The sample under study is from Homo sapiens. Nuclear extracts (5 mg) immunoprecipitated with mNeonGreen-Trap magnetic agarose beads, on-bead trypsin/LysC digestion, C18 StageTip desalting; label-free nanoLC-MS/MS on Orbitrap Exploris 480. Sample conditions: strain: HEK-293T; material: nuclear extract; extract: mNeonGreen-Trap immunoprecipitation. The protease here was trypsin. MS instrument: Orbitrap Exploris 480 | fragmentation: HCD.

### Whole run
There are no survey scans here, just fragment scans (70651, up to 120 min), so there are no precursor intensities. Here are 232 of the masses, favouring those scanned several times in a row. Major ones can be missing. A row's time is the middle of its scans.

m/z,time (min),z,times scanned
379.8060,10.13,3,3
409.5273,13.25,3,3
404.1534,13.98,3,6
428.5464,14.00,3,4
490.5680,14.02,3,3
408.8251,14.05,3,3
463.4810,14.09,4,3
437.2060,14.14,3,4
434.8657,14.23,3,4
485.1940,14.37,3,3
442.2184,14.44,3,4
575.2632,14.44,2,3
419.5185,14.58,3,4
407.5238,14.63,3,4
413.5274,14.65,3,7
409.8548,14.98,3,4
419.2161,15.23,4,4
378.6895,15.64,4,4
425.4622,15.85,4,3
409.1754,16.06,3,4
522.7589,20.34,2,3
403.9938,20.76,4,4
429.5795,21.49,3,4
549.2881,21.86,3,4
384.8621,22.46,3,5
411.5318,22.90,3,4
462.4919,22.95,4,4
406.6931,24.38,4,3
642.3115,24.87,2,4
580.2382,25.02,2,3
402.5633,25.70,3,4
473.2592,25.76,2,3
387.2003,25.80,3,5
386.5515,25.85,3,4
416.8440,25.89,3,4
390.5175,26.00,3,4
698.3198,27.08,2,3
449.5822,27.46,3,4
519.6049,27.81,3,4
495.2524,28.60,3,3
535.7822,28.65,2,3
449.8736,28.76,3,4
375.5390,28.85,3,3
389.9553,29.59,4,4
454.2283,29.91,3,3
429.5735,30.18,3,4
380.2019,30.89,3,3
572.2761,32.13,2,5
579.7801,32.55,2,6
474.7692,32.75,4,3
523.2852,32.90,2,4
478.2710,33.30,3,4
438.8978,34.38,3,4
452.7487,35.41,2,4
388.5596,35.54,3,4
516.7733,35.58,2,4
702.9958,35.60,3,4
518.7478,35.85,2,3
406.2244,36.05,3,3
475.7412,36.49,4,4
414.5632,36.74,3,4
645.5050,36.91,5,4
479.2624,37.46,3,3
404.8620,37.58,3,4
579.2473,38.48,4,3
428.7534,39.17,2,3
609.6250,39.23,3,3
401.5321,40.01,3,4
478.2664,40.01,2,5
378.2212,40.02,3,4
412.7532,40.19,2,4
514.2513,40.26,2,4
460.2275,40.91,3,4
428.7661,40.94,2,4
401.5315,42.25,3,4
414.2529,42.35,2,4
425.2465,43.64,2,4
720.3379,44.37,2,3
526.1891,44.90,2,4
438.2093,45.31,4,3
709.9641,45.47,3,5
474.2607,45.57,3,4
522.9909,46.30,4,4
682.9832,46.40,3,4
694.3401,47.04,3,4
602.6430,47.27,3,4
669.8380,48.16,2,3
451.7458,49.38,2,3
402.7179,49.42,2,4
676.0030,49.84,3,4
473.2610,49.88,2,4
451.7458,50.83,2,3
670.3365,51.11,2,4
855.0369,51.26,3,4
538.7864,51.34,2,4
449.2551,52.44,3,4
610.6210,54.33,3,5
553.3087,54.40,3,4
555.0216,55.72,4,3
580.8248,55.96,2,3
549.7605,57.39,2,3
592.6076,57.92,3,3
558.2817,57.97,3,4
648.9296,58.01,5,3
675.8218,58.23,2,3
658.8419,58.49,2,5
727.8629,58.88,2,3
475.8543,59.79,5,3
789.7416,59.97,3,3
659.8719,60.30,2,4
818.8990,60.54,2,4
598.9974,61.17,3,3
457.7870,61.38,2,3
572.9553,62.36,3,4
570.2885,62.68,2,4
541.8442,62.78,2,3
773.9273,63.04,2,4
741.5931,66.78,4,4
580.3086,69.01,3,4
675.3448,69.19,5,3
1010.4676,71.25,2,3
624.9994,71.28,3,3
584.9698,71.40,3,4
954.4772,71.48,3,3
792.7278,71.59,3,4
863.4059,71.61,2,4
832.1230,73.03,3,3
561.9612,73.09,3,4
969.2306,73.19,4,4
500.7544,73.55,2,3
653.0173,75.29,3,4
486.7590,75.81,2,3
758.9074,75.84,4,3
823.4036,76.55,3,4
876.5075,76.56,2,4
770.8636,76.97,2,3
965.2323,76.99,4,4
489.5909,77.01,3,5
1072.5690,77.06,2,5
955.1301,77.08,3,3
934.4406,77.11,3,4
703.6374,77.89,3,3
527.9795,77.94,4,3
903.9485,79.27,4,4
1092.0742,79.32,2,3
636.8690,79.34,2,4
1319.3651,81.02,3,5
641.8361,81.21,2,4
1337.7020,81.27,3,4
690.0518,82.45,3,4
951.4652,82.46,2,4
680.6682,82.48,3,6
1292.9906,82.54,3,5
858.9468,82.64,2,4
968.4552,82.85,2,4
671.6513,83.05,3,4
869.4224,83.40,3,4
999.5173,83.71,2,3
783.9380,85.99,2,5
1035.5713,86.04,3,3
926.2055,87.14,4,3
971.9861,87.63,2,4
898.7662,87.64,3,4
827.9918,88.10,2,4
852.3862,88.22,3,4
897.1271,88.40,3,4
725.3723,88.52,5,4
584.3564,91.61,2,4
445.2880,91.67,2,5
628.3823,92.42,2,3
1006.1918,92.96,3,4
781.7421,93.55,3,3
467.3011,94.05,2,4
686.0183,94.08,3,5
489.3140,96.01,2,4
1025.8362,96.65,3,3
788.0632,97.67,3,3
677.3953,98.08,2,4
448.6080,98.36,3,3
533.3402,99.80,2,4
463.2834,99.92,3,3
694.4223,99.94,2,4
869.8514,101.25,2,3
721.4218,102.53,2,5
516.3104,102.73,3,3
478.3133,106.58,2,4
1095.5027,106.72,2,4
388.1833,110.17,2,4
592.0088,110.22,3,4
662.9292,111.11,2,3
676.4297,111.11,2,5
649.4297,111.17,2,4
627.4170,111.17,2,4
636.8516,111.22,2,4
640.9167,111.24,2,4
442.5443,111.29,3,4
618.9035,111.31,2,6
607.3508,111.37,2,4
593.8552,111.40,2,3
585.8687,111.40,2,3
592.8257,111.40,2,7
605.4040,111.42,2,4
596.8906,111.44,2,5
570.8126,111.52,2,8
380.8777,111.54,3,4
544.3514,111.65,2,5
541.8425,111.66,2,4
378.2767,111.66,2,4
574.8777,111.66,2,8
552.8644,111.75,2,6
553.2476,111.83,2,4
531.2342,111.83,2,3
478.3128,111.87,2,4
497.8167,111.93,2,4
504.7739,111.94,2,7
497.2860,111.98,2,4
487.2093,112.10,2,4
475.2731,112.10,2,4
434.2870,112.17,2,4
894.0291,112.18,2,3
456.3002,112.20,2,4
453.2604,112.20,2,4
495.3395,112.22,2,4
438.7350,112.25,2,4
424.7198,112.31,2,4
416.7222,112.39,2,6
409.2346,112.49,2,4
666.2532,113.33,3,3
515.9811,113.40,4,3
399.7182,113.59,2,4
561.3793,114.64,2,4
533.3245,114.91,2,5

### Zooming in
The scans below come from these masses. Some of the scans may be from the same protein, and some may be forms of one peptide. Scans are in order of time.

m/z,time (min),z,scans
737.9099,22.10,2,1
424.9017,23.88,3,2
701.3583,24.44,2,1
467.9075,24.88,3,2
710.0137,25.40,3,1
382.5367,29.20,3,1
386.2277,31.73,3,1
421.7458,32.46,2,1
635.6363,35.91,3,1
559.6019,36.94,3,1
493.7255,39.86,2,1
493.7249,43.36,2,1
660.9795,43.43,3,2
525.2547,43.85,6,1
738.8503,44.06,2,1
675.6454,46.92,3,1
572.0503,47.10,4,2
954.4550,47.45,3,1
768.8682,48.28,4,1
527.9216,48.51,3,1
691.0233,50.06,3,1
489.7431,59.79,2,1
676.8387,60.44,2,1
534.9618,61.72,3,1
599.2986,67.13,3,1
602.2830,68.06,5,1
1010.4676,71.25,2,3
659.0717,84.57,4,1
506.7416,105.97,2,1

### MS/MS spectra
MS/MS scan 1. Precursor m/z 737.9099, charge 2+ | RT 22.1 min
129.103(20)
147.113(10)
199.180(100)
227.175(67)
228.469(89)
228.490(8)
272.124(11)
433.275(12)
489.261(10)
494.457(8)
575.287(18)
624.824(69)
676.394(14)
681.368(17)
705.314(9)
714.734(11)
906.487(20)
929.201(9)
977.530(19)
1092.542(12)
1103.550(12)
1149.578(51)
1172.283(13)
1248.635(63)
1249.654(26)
Ion assignments: {"y1+": 147.113, "y4+": 433.275, "y6+": 676.394, "y8+": 906.487, "y9+": 977.530, "y9++": 489.261, "y10+": 1092.542, "y11+": 1149.578, "y11++": 575.287, "y12+": 1248.635, "y12++": 624.824, "y13++": 681.368, "b2+": 227.175, "y1-H2O+": 129.103, "a2+": 199.180, "internal VGD": 272.124}
Assignment: IIVGDATEKDASKK
Confidence in the match: high, 99%
From: Splicing factor 45 (RBM17, Q96I25)

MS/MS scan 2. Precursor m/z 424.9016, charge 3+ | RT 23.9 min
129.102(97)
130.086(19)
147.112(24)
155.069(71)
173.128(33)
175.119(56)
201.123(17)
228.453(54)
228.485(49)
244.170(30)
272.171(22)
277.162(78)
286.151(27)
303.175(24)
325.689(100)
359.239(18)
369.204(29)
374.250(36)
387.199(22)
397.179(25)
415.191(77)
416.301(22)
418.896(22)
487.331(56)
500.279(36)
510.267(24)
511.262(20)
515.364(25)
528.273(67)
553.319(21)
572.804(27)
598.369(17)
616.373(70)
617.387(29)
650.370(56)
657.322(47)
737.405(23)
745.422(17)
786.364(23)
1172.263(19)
Ion assignments: {"y1+": 147.112, "y3+": 374.250, "y4+": 487.331, "y4++": 244.170, "y5+": 616.373, "y6+": 745.422, "b2+": 286.151, "b3+": 415.191, "b4+": 528.273, "b5+": 657.322, "b6+": 786.364, "y1-H2O+": 129.102, "y1-NH3+": 130.086, "y2-NH3+": 201.123, "y5-H2O+": 598.369, "b3-H2O+": 397.179, "b4-H2O+": 510.267, "a3+": 387.199, "a4+": 500.279, "prec-H2O+++": 418.896}
Assignment: ERELEEIRAK
Confidence in the match: high, 99%
From: U4/U6.U5 tri-snRNP-associated protein 1 (SART1, O43290)

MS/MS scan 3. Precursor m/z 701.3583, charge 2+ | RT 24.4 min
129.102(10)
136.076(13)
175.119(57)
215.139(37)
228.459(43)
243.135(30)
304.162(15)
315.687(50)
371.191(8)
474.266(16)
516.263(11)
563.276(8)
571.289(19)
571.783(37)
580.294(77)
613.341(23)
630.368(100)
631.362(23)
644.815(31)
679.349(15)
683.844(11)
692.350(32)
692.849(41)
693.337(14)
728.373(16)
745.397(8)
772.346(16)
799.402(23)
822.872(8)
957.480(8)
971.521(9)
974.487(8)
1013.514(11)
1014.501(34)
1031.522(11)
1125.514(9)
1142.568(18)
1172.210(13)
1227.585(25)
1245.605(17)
Ion assignments: {"y1+": 175.119, "y2+": 304.162, "y5+": 630.368, "y6+": 745.397, "y10+": 1031.522, "y10++": 516.263, "y11++": 580.294, "y12++": 644.815, "b2+": 243.135, "b3+": 371.191, "b8+": 772.346, "b12+": 1227.585, "y5-NH3+": 613.341, "y6-NH3+": 728.373, "y7-NH3+": 799.402, "y9-NH3+": 957.480, "y10-H2O+": 1013.514, "y10-NH3+": 1014.501, "y11-H2O++": 571.289, "y11-NH3++": 571.783, "a2+": 215.139, "prec-H2O++": 692.350, "prec-NH3++": 692.849}
Assignment: LEQGGTADGLRER
Confidence in the match: high, 99%
From: U4/U6.U5 tri-snRNP-associated protein 1 (SART1, O43290)

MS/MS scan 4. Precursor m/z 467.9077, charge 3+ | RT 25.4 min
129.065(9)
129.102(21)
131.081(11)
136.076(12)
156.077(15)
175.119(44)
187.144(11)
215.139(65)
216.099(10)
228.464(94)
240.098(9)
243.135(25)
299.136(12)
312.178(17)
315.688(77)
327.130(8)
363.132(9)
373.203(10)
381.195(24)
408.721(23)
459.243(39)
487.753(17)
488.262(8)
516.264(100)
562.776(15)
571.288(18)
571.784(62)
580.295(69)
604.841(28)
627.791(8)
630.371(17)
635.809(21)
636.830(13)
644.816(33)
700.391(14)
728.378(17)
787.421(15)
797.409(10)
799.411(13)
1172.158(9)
Same neutral mass as scan 3, at another charge. Recurring here: that scan's b2+, y1+, y5+, y10++, y11++ and y12++.
Ion assignments: {"y1+": 175.119, "y5+": 630.371, "y5++": 315.688, "y6++": 373.203, "y7++": 408.721, "y8++": 459.243, "y9++": 487.753, "y10++": 516.264, "y11++": 580.295, "y12++": 644.816, "b2+": 243.135, "y6-NH3+": 728.378, "y7-NH3+": 799.411, "y11-H2O++": 571.288, "y11-NH3++": 571.784, "y12-H2O++": 635.809, "a2+": 215.139, "internal GGT": 216.099}
Assignment: LEQGGTADGLRER
Confidence in the match: high, 99%
From: U4/U6.U5 tri-snRNP-associated protein 1 (SART1, O43290)

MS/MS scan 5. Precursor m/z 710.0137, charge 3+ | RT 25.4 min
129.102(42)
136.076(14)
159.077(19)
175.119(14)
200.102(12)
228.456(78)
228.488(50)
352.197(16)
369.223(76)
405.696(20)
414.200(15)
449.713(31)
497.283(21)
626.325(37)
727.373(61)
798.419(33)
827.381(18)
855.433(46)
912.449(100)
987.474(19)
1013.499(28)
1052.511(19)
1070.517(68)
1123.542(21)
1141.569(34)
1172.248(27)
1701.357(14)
Ion assignments: {"y1+": 175.119, "y3+": 369.223, "y4+": 497.283, "y5+": 626.325, "y6+": 727.373, "y7+": 798.419, "y8+": 855.433, "y9+": 912.449, "y10+": 1013.499, "y11+": 1070.517, "y12+": 1141.569, "b11+": 987.474, "y3-NH3+": 352.197, "y11-H2O+": 1052.511, "y12-H2O+": 1123.542, "b9-H2O+": 827.381, "b9-H2O++": 414.200, "b10-H2O++": 449.713, "a2+": 159.077, "internal AAG": 200.102}
Assignment: GEKEAAGTTAAAGTGGATEQPPR
Confidence in the match: high, 99%
From: U4/U6.U5 tri-snRNP-associated protein 1 (SART1, O43290)

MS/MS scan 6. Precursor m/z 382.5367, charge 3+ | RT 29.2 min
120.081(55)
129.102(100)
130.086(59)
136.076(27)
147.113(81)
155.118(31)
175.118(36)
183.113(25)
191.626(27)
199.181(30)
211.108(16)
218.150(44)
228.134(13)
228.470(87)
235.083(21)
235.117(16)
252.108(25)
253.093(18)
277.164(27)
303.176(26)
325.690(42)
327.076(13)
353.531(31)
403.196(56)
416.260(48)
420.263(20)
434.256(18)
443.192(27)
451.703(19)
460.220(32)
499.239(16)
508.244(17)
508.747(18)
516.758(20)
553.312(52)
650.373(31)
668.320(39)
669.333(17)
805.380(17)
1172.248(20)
Ion assignments: {"y1+": 147.113, "y2+": 218.150, "y3++": 183.113, "y6+": 668.320, "y7+": 805.380, "y7++": 403.196, "y8++": 460.220, "y9++": 516.758, "y1-H2O+": 129.102, "y1-NH3+": 130.086, "y8-NH3++": 451.703, "y9-NH3++": 508.244, "a2+": 199.181, "imm(F)": 120.081, "y9-NH3++ isotope": 508.747}
Assignment: ILNHDTSFAK
Confidence in the match: high, 99%
From: Serine/threonine-protein kinase Nek2 (NEK2, P51955)

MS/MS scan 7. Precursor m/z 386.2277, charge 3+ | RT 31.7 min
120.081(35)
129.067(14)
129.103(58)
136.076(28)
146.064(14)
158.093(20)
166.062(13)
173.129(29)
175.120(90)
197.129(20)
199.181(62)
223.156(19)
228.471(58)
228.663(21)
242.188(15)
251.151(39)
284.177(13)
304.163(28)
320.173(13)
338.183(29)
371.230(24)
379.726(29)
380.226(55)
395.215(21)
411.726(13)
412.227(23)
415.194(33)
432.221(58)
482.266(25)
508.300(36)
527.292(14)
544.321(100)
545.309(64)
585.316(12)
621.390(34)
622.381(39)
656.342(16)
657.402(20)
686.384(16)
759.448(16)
Ion assignments: {"y1+": 175.120, "y2+": 304.163, "y3+": 432.221, "y4+": 545.309, "b2+": 242.188, "b3+": 371.230, "y1-NH3+": 158.093, "y3-NH3+": 415.194, "y4-H2O+": 527.292, "y5-NH3+": 656.342, "prec-H2O+++": 380.226}
Assignment: LKEIQLQER
Confidence in the match: high, 99%
From: Serine/threonine-protein kinase Nek2 (NEK2, P51955)

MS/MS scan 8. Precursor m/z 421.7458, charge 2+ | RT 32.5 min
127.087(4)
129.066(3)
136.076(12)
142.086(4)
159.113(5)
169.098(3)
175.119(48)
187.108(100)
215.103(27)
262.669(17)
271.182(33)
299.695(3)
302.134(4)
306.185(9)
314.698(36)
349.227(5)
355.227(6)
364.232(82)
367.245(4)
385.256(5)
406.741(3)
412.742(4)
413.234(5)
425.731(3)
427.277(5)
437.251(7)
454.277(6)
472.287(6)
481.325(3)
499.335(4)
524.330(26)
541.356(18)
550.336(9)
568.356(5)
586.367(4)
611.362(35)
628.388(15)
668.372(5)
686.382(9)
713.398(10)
Ion assignments: {"y1+": 175.119, "y4+": 541.356, "y4++": 271.182, "y5+": 628.388, "y5++": 314.698, "y6++": 364.232, "b2+": 215.103, "b3+": 302.134, "b6+": 668.372, "y3-NH3+": 427.277, "y4-NH3+": 524.330, "y4-NH3++": 262.669, "y5-NH3+": 611.362, "y5-NH3++": 306.185, "y6-H2O++": 355.227, "a2+": 187.108, "prec-H2O++": 412.742, "prec-NH3++": 413.234, "internal PLR": 367.245, "internal SPLR": 454.277}
Assignment: DVSPLRR
Confidence in the match: fairly high, 90%
From: Small ribosomal subunit protein uS7 (RPS5, P46782)

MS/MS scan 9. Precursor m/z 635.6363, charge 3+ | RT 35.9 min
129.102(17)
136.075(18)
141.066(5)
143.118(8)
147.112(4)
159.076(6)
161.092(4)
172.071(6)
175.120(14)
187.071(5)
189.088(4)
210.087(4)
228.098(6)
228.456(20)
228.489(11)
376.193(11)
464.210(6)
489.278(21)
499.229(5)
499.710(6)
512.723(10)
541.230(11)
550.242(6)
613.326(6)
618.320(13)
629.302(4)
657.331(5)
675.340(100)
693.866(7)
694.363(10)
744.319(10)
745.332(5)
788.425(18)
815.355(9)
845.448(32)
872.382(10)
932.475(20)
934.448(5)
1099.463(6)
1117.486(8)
Ion assignments: {"y1+": 175.120, "y3+": 376.193, "y4+": 489.278, "y5+": 618.320, "y6+": 675.340, "y7+": 788.425, "y8+": 845.448, "y9+": 932.475, "b2+": 172.071, "b7+": 744.319, "b8+": 815.355, "b9+": 872.382, "b12+": 1117.486, "y6-H2O+": 657.331, "b5-NH3+": 541.230, "b12-H2O+": 1099.463, "b12-H2O++": 550.242, "internal GT-H2O": 141.066, "internal GT": 159.076, "internal TS-CO": 161.092, "internal DA": 187.071, "internal TS": 189.088}
Assignment: GNEKEDAAGTSGLGELNSR
Confidence in the match: high, 99%
From: G patch domain-containing protein 4 (GPATCH4, Q5T3I0)

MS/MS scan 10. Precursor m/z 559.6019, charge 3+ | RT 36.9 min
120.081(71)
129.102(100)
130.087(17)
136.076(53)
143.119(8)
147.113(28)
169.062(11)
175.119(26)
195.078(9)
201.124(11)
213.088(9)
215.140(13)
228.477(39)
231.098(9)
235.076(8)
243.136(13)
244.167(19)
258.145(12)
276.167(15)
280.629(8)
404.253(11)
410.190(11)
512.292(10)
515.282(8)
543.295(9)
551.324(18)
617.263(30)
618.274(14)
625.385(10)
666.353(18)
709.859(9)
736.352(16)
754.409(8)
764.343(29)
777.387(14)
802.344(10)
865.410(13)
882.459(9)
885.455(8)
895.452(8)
Ion assignments: {"y1+": 147.113, "y3+": 404.253, "y4+": 551.324, "y4++": 276.167, "y5+": 666.353, "y7+": 895.452, "y11++": 709.859, "y1-H2O+": 129.102, "y1-NH3+": 130.087, "y2-H2O+": 258.145, "y6-NH3+": 777.387, "b4-H2O++": 280.629, "b5-H2O+": 617.263, "b6-H2O+": 764.343, "a2+": 231.098, "imm(F)": 120.081, "imm(Y)": 136.076}
Assignment: EEYRGFTQDFKEK
Confidence in the match: high, 99%
From: U4/U6.U5 tri-snRNP-associated protein 1 (SART1, O43290)

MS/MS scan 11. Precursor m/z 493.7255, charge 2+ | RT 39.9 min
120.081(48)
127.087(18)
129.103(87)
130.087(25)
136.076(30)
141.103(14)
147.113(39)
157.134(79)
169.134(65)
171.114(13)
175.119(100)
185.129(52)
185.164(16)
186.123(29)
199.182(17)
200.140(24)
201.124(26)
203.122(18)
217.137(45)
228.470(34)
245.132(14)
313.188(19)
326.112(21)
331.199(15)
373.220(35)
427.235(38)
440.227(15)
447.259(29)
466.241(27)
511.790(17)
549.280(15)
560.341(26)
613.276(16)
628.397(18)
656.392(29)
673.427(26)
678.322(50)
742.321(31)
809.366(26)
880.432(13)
Ion assignments: {"y1+": 175.119, "y4+": 466.241, "y5+": 613.276, "y6+": 742.321, "b2+": 245.132, "y5-CH4SO+": 549.280, "y6-CH4SO+": 678.322, "y7-CH4SO+": 809.366, "a2+": 217.137, "imm(F)": 120.081}
Assignment: LMEM[Oxidation]GFSR
Confidence in the match: high, 99%
From: Ubiquitin-associated domain-containing protein 2 (UBAC2, Q8NBM4) (or a close relative)
Apparently also in the isolation window: LAQLITQAK [z=2] - y1+ 147.113, b2+ 185.129, b3+ 313.188, y4+ 447.259, y5+ 560.341, y6+ 673.427

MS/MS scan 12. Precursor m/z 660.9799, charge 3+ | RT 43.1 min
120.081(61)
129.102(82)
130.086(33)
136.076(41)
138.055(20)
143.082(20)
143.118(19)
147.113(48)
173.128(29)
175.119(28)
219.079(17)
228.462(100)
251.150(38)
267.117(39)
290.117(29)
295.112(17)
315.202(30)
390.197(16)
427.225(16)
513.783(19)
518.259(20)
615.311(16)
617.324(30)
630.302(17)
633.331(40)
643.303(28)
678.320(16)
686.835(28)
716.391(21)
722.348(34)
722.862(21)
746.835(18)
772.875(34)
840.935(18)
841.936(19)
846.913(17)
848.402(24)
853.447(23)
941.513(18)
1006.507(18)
Ion assignments: {"y1+": 147.113, "y3+": 390.197, "y4+": 518.259, "y5+": 617.324, "y6+": 716.391, "y7+": 853.447, "y7++": 427.225, "y12++": 686.835, "y13++": 722.348, "y14++": 772.875, "b2+": 143.082, "b3+": 290.117, "y1-H2O+": 129.102, "y1-NH3+": 130.086, "y12-NH3++": 678.320, "imm(F)": 120.081}
Assignment: AAM[Oxidation]FTAGSNFNHVVQNEK
Confidence in the match: high, 99%
From: Protein-S-isoprenylcysteine O-methyltransferase (ICMT, O60725)

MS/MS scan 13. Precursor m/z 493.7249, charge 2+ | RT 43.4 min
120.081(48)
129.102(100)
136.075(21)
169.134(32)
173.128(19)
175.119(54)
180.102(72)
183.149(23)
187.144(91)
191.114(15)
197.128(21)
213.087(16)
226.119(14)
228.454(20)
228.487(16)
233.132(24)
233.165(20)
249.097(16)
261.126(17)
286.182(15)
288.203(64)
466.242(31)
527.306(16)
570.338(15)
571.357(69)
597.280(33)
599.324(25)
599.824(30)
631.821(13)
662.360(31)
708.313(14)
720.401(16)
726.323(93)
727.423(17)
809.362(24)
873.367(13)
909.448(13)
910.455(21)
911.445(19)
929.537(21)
Ion assignments: {"y1+": 175.119, "y4+": 466.242, "y5+": 597.280, "y6+": 726.323, "b2+": 261.126, "y6-H2O+": 708.313, "y7-CH4SO+": 809.362, "b2-CH4SO+": 197.128, "a2+": 233.132, "imm(F)": 120.081}
Assignment: LM[Oxidation]EMGFSR
Confidence in the match: high, 99%
From: Ubiquitin-associated domain-containing protein 2 (UBAC2, Q8NBM4) (or a close relative)

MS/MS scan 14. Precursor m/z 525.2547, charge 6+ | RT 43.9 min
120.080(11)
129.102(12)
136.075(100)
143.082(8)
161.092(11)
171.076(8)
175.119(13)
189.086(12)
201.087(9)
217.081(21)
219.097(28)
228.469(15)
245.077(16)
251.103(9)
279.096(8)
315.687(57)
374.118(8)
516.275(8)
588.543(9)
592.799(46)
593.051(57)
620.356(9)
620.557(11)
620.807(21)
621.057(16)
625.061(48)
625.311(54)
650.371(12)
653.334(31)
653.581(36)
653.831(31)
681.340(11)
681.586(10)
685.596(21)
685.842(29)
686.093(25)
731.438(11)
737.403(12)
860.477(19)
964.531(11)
Compared with scan 4, this peptide measures about 1744.78 Da heavier. The peaks in common include that scan's y1+, y5++ and y10++.
Ion assignments: {"y1+": 175.119, "y5++": 315.687, "y10++": 516.275, "b2+": 279.096, "a2+": 251.103, "internal DEE": 374.118, "imm(F)": 120.080, "imm(Y)": 136.075}
Assignment: YDEELEGERPHSFRLEQGGTADGLRER
Confidence in the match: low, 60%
Alternative assignments: other - low, 40%
From: U4/U6.U5 tri-snRNP-associated protein 1 (SART1, O43290), if the peptide is right

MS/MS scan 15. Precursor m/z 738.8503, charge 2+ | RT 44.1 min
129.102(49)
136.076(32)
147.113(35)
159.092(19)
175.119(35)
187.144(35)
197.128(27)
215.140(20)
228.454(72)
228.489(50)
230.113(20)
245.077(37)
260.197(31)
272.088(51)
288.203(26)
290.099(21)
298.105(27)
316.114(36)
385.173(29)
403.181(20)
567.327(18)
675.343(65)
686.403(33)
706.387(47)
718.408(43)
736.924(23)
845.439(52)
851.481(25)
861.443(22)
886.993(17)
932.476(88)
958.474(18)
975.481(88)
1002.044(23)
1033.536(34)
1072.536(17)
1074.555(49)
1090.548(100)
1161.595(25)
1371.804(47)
Relative to scan 9, the neutral mass is about 428.20 Da lighter. Shared peaks include scan 9's y1+, y6+ and y9+. Shifted by that mass: that scan's b7+ to 316.114 (b3+ here).
Ion assignments: {"y1+": 175.119, "y6+": 675.343, "y9+": 932.476, "y10+": 1033.536, "y11+": 1090.548, "y12+": 1161.595, "b2+": 245.077, "b3+": 316.114, "y11-H2O+": 1072.536, "b3-H2O+": 298.105, "internal AGT": 230.113}
Assignment: EDAAGTSGLGELNSR
Confidence in the match: high, 99%
From: G patch domain-containing protein 4 (GPATCH4, Q5T3I0)
Apparently also in the isolation window: DSSLVNEQSQITR [z=2] - b3+ 290.099, b4+ 403.181, y7+ 861.443, y8+ 975.481, y9+ 1074.555

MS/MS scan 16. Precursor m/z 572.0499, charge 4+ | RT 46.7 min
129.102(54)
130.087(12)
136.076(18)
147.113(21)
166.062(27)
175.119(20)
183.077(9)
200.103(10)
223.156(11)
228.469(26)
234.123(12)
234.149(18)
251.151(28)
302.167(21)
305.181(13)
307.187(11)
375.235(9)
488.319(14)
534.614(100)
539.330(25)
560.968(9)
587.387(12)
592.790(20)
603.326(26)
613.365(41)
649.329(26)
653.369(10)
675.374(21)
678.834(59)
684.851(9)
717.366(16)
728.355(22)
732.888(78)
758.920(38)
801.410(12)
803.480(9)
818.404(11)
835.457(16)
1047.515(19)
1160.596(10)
Ion assignments: {"y1+": 175.119, "y5+": 603.326, "y5++": 302.167, "y6+": 717.366, "b13++": 678.834, "y5-CH4SO+": 539.330, "y6-CH4SO+": 653.369, "b20-NH3++": 1047.515}
Assignment: KEAGTKEEPVTADVINPM[Oxidation]ALR
Confidence in the match: low, 60%
Alternative assignments: other - low, 40%
From: U4/U6.U5 tri-snRNP-associated protein 1 (SART1, O43290), if the peptide is right

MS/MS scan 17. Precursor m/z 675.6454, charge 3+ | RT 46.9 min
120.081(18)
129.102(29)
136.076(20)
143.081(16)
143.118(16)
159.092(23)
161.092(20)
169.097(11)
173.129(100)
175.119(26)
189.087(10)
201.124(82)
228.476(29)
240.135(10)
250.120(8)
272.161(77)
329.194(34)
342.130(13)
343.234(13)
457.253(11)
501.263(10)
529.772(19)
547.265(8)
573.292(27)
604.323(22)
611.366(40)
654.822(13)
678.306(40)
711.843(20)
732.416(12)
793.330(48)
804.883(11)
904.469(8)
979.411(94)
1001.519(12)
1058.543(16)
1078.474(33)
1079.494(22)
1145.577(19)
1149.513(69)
Ion assignments: {"y1+": 175.119, "y3+": 329.194, "y4+": 457.253, "y5+": 604.323, "y6+": 732.416, "y8+": 904.469, "y9+": 1001.519, "y9++": 501.263, "y10+": 1058.543, "y10++": 529.772, "y11+": 1145.577, "y11++": 573.292, "y12++": 654.822, "y13++": 711.843, "y14++": 804.883, "b2+": 189.087, "a2+": 161.092, "imm(F)": 120.081, "imm(Y)": 136.076, "imm(W)": 159.092}
Assignment: STNNWNYSGPGDKFQPGR
Confidence in the match: high, 99%
From: Zinc finger protein 106 (ZNF106, Q9H2Y7)

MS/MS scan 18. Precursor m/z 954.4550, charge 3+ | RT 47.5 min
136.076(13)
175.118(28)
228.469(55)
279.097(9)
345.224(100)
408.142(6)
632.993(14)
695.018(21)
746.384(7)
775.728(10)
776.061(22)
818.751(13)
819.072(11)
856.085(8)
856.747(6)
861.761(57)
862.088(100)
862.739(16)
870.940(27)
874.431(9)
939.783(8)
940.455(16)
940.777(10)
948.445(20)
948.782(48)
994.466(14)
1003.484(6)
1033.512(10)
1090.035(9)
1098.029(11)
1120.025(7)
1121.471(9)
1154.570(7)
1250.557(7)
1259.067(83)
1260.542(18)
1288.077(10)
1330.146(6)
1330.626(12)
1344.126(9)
Ion assignments: {"y1+": 175.118, "y3+": 345.224, "y8+": 746.384, "y9+": 874.431, "y10+": 1003.484, "y16++": 870.940, "y23+++": 861.761, "b2+": 279.097, "b3+": 408.142, "b9+": 1121.471, "b16++": 994.466, "b22++": 1259.067, "b24++": 1344.126, "y19-NH3++": 1033.512, "y20-NH3++": 1098.029, "y21-NH3++": 1154.570, "b22-NH3++": 1250.557, "prec-H2O+++": 948.445, "prec-NH3+++": 948.782, "imm(Y)": 136.076, "y23+++ isotope": 862.088}
Assignment: YDEELEGERPHSFRLEQGGTADGLR
Confidence in the match: fairly high, 90%
From: U4/U6.U5 tri-snRNP-associated protein 1 (SART1, O43290)

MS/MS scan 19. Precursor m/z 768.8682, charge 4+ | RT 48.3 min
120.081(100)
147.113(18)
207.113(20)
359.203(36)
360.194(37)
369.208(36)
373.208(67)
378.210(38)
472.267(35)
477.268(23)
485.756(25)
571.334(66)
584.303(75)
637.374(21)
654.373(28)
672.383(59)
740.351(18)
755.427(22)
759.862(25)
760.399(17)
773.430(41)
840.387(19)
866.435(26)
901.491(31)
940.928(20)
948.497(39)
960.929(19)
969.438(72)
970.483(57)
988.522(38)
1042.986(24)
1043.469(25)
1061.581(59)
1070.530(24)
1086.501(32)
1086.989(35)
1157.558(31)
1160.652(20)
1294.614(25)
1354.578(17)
Ion assignments: {"y1+": 147.113, "y3+": 373.208, "y5+": 584.303, "y8+": 866.435, "y10+": 1070.530, "y11+": 1157.558, "y12+": 1294.614, "y14++": 740.351, "y16++": 840.387, "y18++": 940.928, "y19++": 969.438, "y20++": 1042.986, "y21++": 1086.501, "b4+": 472.267, "b5+": 571.334, "b6+": 672.383, "b7+": 773.430, "b8+": 901.491, "b9+": 988.522, "y19-NH3++": 960.929, "b6-H2O+": 654.373, "b7-H2O+": 755.427, "b7-H2O++": 378.210, "b9-H2O++": 485.756, "imm(F)": 120.081}
Assignment: RPFAVTTQSFGSNAEGQHSGFGPQPNPEK
Confidence in the match: high, 99%
From: Leukocyte receptor cluster member 8 (LENG8, Q96PV6)

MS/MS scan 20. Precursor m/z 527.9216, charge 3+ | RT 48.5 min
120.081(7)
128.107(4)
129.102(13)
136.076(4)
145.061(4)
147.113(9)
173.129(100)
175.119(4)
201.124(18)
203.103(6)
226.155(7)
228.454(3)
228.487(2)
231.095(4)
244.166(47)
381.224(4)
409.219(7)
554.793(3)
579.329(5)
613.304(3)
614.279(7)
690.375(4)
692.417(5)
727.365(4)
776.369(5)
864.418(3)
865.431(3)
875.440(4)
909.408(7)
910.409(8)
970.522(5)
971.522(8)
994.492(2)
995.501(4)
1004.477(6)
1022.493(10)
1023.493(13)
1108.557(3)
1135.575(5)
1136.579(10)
Ion assignments: {"y1+": 175.119, "y5+": 613.304, "y6+": 776.369, "y7+": 875.440, "y8+": 1004.477, "b2+": 231.095, "a2+": 203.103, "imm(F)": 120.081, "imm(Y)": 136.076}
Assignment: TEFTVEVYETHAR
Confidence in the match: fairly high, 85%
Alternative assignments: other - very low, 15%
From: Leukocyte receptor cluster member 8 (LENG8, Q96PV6)

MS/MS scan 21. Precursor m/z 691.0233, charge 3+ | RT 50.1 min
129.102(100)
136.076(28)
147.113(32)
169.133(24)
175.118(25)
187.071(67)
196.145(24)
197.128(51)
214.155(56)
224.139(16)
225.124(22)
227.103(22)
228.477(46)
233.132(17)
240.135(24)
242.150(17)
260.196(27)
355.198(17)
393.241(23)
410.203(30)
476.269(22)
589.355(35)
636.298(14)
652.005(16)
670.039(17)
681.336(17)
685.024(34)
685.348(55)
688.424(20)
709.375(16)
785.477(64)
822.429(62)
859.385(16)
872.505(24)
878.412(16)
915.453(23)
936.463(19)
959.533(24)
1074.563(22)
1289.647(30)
Ion assignments: {"y1+": 147.113, "y2+": 260.196, "y4+": 476.269, "y5+": 589.355, "y6+": 688.424, "y7+": 785.477, "y7++": 393.241, "y8+": 872.505, "y9+": 959.533, "y10+": 1074.563, "y12+": 1289.647, "y13++": 709.375, "y15++": 822.429, "y17++": 915.453, "b2+": 242.150, "y1-H2O+": 129.102, "b2-H2O+": 224.139, "b2-NH3+": 225.124, "b4-H2O+": 410.203, "b6-H2O+": 636.298, "a2+": 214.155, "prec-H2O+++": 685.024, "prec-NH3+++": 685.348, "internal PV-CO": 169.133, "internal GE": 187.071, "internal PV": 197.128, "internal EP": 227.103, "internal PEK": 355.198}
Assignment: QLGEPEKSQDSSPVLSELK
Confidence in the match: high, 99%
From: Serine/threonine-protein kinase Nek2 (NEK2, P51955)

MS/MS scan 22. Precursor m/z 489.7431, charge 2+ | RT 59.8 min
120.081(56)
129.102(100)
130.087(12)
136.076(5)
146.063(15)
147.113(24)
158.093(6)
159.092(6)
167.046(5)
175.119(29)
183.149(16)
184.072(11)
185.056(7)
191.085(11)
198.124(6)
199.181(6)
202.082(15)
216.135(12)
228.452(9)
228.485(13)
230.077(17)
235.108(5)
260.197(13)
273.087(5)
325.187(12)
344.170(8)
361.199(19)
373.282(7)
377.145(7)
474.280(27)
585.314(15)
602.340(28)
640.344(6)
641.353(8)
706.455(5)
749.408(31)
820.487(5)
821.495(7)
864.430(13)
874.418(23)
Ion assignments: {"y1+": 175.119, "y2+": 361.199, "y3+": 474.280, "y4+": 602.340, "y5+": 749.408, "y6+": 864.430, "b2+": 230.077, "b3+": 377.145, "y1-NH3+": 158.093, "y2-NH3+": 344.170, "y4-NH3+": 585.314, "a2+": 202.082, "imm(F)": 120.081, "imm(W)": 159.092}
Assignment: NDFQIWR
Confidence in the match: high, 99%
From: Ubiquitin-associated domain-containing protein 2 (UBAC2, Q8NBM4)

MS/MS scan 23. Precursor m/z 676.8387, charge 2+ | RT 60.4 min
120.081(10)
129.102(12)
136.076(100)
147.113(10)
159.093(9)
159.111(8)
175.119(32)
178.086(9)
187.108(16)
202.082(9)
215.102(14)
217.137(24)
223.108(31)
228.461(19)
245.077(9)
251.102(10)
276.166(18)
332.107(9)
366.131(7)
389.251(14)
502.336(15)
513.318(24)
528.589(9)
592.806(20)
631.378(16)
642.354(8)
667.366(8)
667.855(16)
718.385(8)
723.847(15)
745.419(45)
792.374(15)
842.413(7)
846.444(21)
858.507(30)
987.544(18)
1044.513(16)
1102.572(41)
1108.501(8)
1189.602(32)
Ion assignments: {"y1+": 175.119, "y2+": 276.166, "y3+": 389.251, "y4+": 502.336, "y5+": 631.378, "y6+": 745.419, "y7+": 858.507, "y8+": 987.544, "y9+": 1102.572, "y10+": 1189.602, "b2+": 251.102, "b3+": 366.131, "a2+": 223.108, "internal DE": 245.077, "internal SDE": 332.107, "imm(Y)": 136.076}
Assignment: YSDELNEIITR
Confidence in the match: high, 99%
From: Serine/threonine-protein kinase Nek2 (NEK2, P51955)

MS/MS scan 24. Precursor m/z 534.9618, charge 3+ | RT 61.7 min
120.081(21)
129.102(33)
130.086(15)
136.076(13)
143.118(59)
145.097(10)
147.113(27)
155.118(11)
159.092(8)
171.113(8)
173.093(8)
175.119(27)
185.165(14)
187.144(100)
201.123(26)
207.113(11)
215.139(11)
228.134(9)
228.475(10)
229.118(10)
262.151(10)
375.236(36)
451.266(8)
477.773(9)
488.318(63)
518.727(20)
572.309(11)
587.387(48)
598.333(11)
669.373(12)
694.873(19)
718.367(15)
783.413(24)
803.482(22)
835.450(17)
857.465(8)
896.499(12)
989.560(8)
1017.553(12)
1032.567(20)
Ion assignments: {"y1+": 147.113, "y10+": 1032.567, "y13++": 694.873, "b2+": 215.139, "y1-H2O+": 129.102, "y1-NH3+": 130.086, "y11-NH3++": 572.309, "a2+": 187.144}
Assignment: TLDLQSGLKDITGNK
Confidence in the match: low, 60%
Alternative assignments: other - low, 40%
From: Zinc finger protein 106 (ZNF106, Q9H2Y7), if the peptide is right

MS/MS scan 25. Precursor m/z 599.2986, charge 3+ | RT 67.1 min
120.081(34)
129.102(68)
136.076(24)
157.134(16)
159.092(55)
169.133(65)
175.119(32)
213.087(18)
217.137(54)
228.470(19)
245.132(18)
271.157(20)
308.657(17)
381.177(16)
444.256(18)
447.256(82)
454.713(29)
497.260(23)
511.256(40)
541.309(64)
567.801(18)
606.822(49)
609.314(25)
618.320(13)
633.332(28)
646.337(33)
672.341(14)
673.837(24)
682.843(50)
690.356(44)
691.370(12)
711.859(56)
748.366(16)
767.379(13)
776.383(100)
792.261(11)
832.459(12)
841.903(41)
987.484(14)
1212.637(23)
Ion assignments: {"y1+": 175.119, "y12++": 646.337, "y13++": 711.859, "y14++": 776.383, "y15++": 841.903, "b2+": 245.132, "y11-NH3++": 609.314, "y14-H2O++": 767.379, "a2+": 217.137, "imm(F)": 120.081}
Assignment: LMEMGFSRGDALEALR
Confidence in the match: fairly high, 90%
From: Ubiquitin-associated domain-containing protein 2 (UBAC2, Q8NBM4)

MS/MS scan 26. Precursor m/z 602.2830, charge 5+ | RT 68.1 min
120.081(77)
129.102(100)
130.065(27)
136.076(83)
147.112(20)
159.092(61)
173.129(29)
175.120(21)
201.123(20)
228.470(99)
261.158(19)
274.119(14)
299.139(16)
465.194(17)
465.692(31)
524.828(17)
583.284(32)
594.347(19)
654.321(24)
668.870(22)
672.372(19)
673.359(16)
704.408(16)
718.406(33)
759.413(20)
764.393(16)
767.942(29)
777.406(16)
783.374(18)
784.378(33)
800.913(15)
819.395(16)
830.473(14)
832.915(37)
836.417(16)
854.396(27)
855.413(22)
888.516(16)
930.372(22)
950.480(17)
Ion assignments: {"y1+": 147.112, "y2+": 261.158, "y6+": 764.393, "y7+": 950.480, "y1-H2O+": 129.102, "b9-NH3+": 930.372, "b9-H2O++": 465.194, "b9-NH3++": 465.692, "imm(F)": 120.081, "imm(W)": 159.092}
Assignment: QDTHGVGHDPAKEFTNHWWNELFNK
Confidence in the match: low, 60%
Alternative assignments: other - low, 40%
From: G patch domain-containing protein 4 (GPATCH4, Q5T3I0), if the peptide is right
Apparently also in the isolation window: TTQITQYLAEAGYTSR [z=3] - y1+ 175.120, y5+ 583.284, y6+ 654.321, b7+ 836.417, y8+ 854.396

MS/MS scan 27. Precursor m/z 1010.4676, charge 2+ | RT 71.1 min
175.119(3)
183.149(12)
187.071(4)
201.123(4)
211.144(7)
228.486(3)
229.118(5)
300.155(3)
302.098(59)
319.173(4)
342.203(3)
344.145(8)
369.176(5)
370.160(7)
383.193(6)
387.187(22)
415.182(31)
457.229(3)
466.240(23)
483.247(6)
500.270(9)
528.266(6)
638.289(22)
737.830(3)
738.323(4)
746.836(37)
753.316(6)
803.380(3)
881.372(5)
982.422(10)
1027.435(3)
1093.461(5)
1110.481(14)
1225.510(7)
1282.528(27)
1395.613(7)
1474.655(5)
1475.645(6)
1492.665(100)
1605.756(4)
Ion assignments: {"y1+": 175.119, "y3+": 319.173, "y4+": 466.240, "y6+": 638.289, "y7+": 753.316, "y8+": 881.372, "y9+": 982.422, "y10+": 1110.481, "y11+": 1225.510, "y12+": 1282.528, "y13+": 1395.613, "y14+": 1492.665, "y14++": 746.836, "y15+": 1605.756, "y15++": 803.380, "b2+": 187.071, "b3+": 302.098, "b4+": 415.182, "b5+": 528.266, "y10-NH3+": 1093.461, "y14-H2O+": 1474.655, "y14-NH3+": 1475.645, "y14-H2O++": 737.830, "y14-NH3++": 738.323, "a4+": 387.187, "a5+": 500.270, "internal LP-CO": 183.149, "internal DL-CO": 201.123, "internal LP": 211.144, "internal DL": 229.118, "internal DLL": 342.203, "internal DDL": 344.145, "internal PLGD": 383.193, "internal DDLL": 457.229}
Assignment: ADDLLPLGDQTQDGDFGSR
Confidence in the match: high, 99%
From: U4/U6.U5 tri-snRNP-associated protein 1 (SART1, O43290)

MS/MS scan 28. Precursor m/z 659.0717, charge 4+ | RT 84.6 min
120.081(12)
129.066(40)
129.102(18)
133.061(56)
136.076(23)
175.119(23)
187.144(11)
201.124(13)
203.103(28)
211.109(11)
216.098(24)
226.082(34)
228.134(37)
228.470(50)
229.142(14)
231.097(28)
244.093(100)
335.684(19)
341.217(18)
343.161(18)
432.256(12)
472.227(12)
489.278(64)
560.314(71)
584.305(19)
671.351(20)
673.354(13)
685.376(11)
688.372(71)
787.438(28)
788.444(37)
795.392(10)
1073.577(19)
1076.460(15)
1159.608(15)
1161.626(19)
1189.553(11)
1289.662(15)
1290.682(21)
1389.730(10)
Ion assignments: {"y12++": 795.392, "b2+": 231.097, "y1-H2O+": 129.102, "a2+": 203.103, "imm(F)": 120.081, "imm(Y)": 136.076}
Assignment: TEEEEISLIHFFGEEYLEYKK
Confidence in the match: low, 60%
Alternative assignments: other - low, 40%
From: Protein-S-isoprenylcysteine O-methyltransferase (ICMT, O60725), if the peptide is right

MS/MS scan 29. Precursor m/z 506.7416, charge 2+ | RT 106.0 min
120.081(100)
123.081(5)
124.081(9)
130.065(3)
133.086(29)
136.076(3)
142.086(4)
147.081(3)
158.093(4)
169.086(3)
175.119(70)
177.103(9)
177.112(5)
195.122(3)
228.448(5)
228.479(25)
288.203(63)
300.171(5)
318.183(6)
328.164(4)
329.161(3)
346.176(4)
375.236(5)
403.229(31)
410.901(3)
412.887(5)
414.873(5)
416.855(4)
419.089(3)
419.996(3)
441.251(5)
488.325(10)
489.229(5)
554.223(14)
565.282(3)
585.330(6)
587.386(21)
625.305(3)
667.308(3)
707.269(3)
Ion assignments: no assignments
Assignment: unknown

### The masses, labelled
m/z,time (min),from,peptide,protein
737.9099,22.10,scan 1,IIVGDATEKDASKK,RBM17
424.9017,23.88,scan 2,ERELEEIRAK,SART1
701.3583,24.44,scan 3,LEQGGTADGLRER,SART1
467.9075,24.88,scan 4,LEQGGTADGLRER,SART1
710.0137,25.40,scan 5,GEKEAAGTTAAAGTGGATEQPPR,SART1
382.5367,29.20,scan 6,ILNHDTSFAK,NEK2
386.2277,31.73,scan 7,LKEIQLQER,NEK2
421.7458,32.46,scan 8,DVSPLRR,RPS5
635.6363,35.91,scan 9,GNEKEDAAGTSGLGELNSR,GPATCH4
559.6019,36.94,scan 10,EEYRGFTQDFKEK,SART1
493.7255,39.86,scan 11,LMEM[Oxidation]GFSR,UBAC2 (or a close relative)
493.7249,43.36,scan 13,LM[Oxidation]EMGFSR,UBAC2 (or a close relative)
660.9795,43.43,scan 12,AAM[Oxidation]FTAGSNFNHVVQNEK,ICMT
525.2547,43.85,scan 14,YDEELEGERPHSFRLEQGGTADGLRER (uncertain),"SART1, if the peptide is right"
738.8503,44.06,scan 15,EDAAGTSGLGELNSR,GPATCH4
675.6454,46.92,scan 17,STNNWNYSGPGDKFQPGR,ZNF106
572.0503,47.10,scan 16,KEAGTKEEPVTADVINPM[Oxidation]ALR (uncertain),"SART1, if the peptide is right"
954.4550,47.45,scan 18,YDEELEGERPHSFRLEQGGTADGLR,SART1
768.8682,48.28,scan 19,RPFAVTTQSFGSNAEGQHSGFGPQPNPEK,LENG8
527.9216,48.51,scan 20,TEFTVEVYETHAR,LENG8
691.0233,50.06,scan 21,QLGEPEKSQDSSPVLSELK,NEK2
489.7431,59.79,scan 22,NDFQIWR,UBAC2
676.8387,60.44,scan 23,YSDELNEIITR,NEK2
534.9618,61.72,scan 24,TLDLQSGLKDITGNK (uncertain),"ZNF106, if the peptide is right"
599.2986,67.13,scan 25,LMEMGFSRGDALEALR,UBAC2
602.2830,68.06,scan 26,QDTHGVGHDPAKEFTNHWWNELFNK (uncertain),"GPATCH4, if the peptide is right"
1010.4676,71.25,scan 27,ADDLLPLGDQTQDGDFGSR,SART1
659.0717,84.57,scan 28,TEEEEISLIHFFGEEYLEYKK (uncertain),"ICMT, if the peptide is right"
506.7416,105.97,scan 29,unknown,-

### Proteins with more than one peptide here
- Scans 2, 3, 4, 5, 10, 18 and 27: 6 peptides of U4/U6.U5 tri-snRNP-associated protein 1 (SART1, O43290). These scans cover residues 9-31, 337-371, 420-438 and 689-701 of its 800 residues. Scans 14 and 16 may belong here too.
- Scans 6, 7, 21 and 23: 4 peptides of Serine/threonine-protein kinase Nek2 (NEK2, P51955). These scans cover residues 165-174, 240-250 and 289-316 of its 445 residues.
- Scans 9 and 15: 2 peptides of G patch domain-containing protein 4 (GPATCH4, Q5T3I0). These scans cover residues 262-280 of its 446 residues. Scan 26 may belong here too.
- Scans 11, 13, 22 and 25: 3 peptides of Ubiquitin-associated domain-containing protein 2 (UBAC2, Q8NBM4). These scans cover residues 50-56 and 313-328 of its 344 residues. 1 of the peptides could also come from a close relative.
- Scans 19 and 20: 2 peptides of Leukocyte receptor cluster member 8 (LENG8, Q96PV6). These scans cover residues 241-269 and 617-629 of its 800 residues.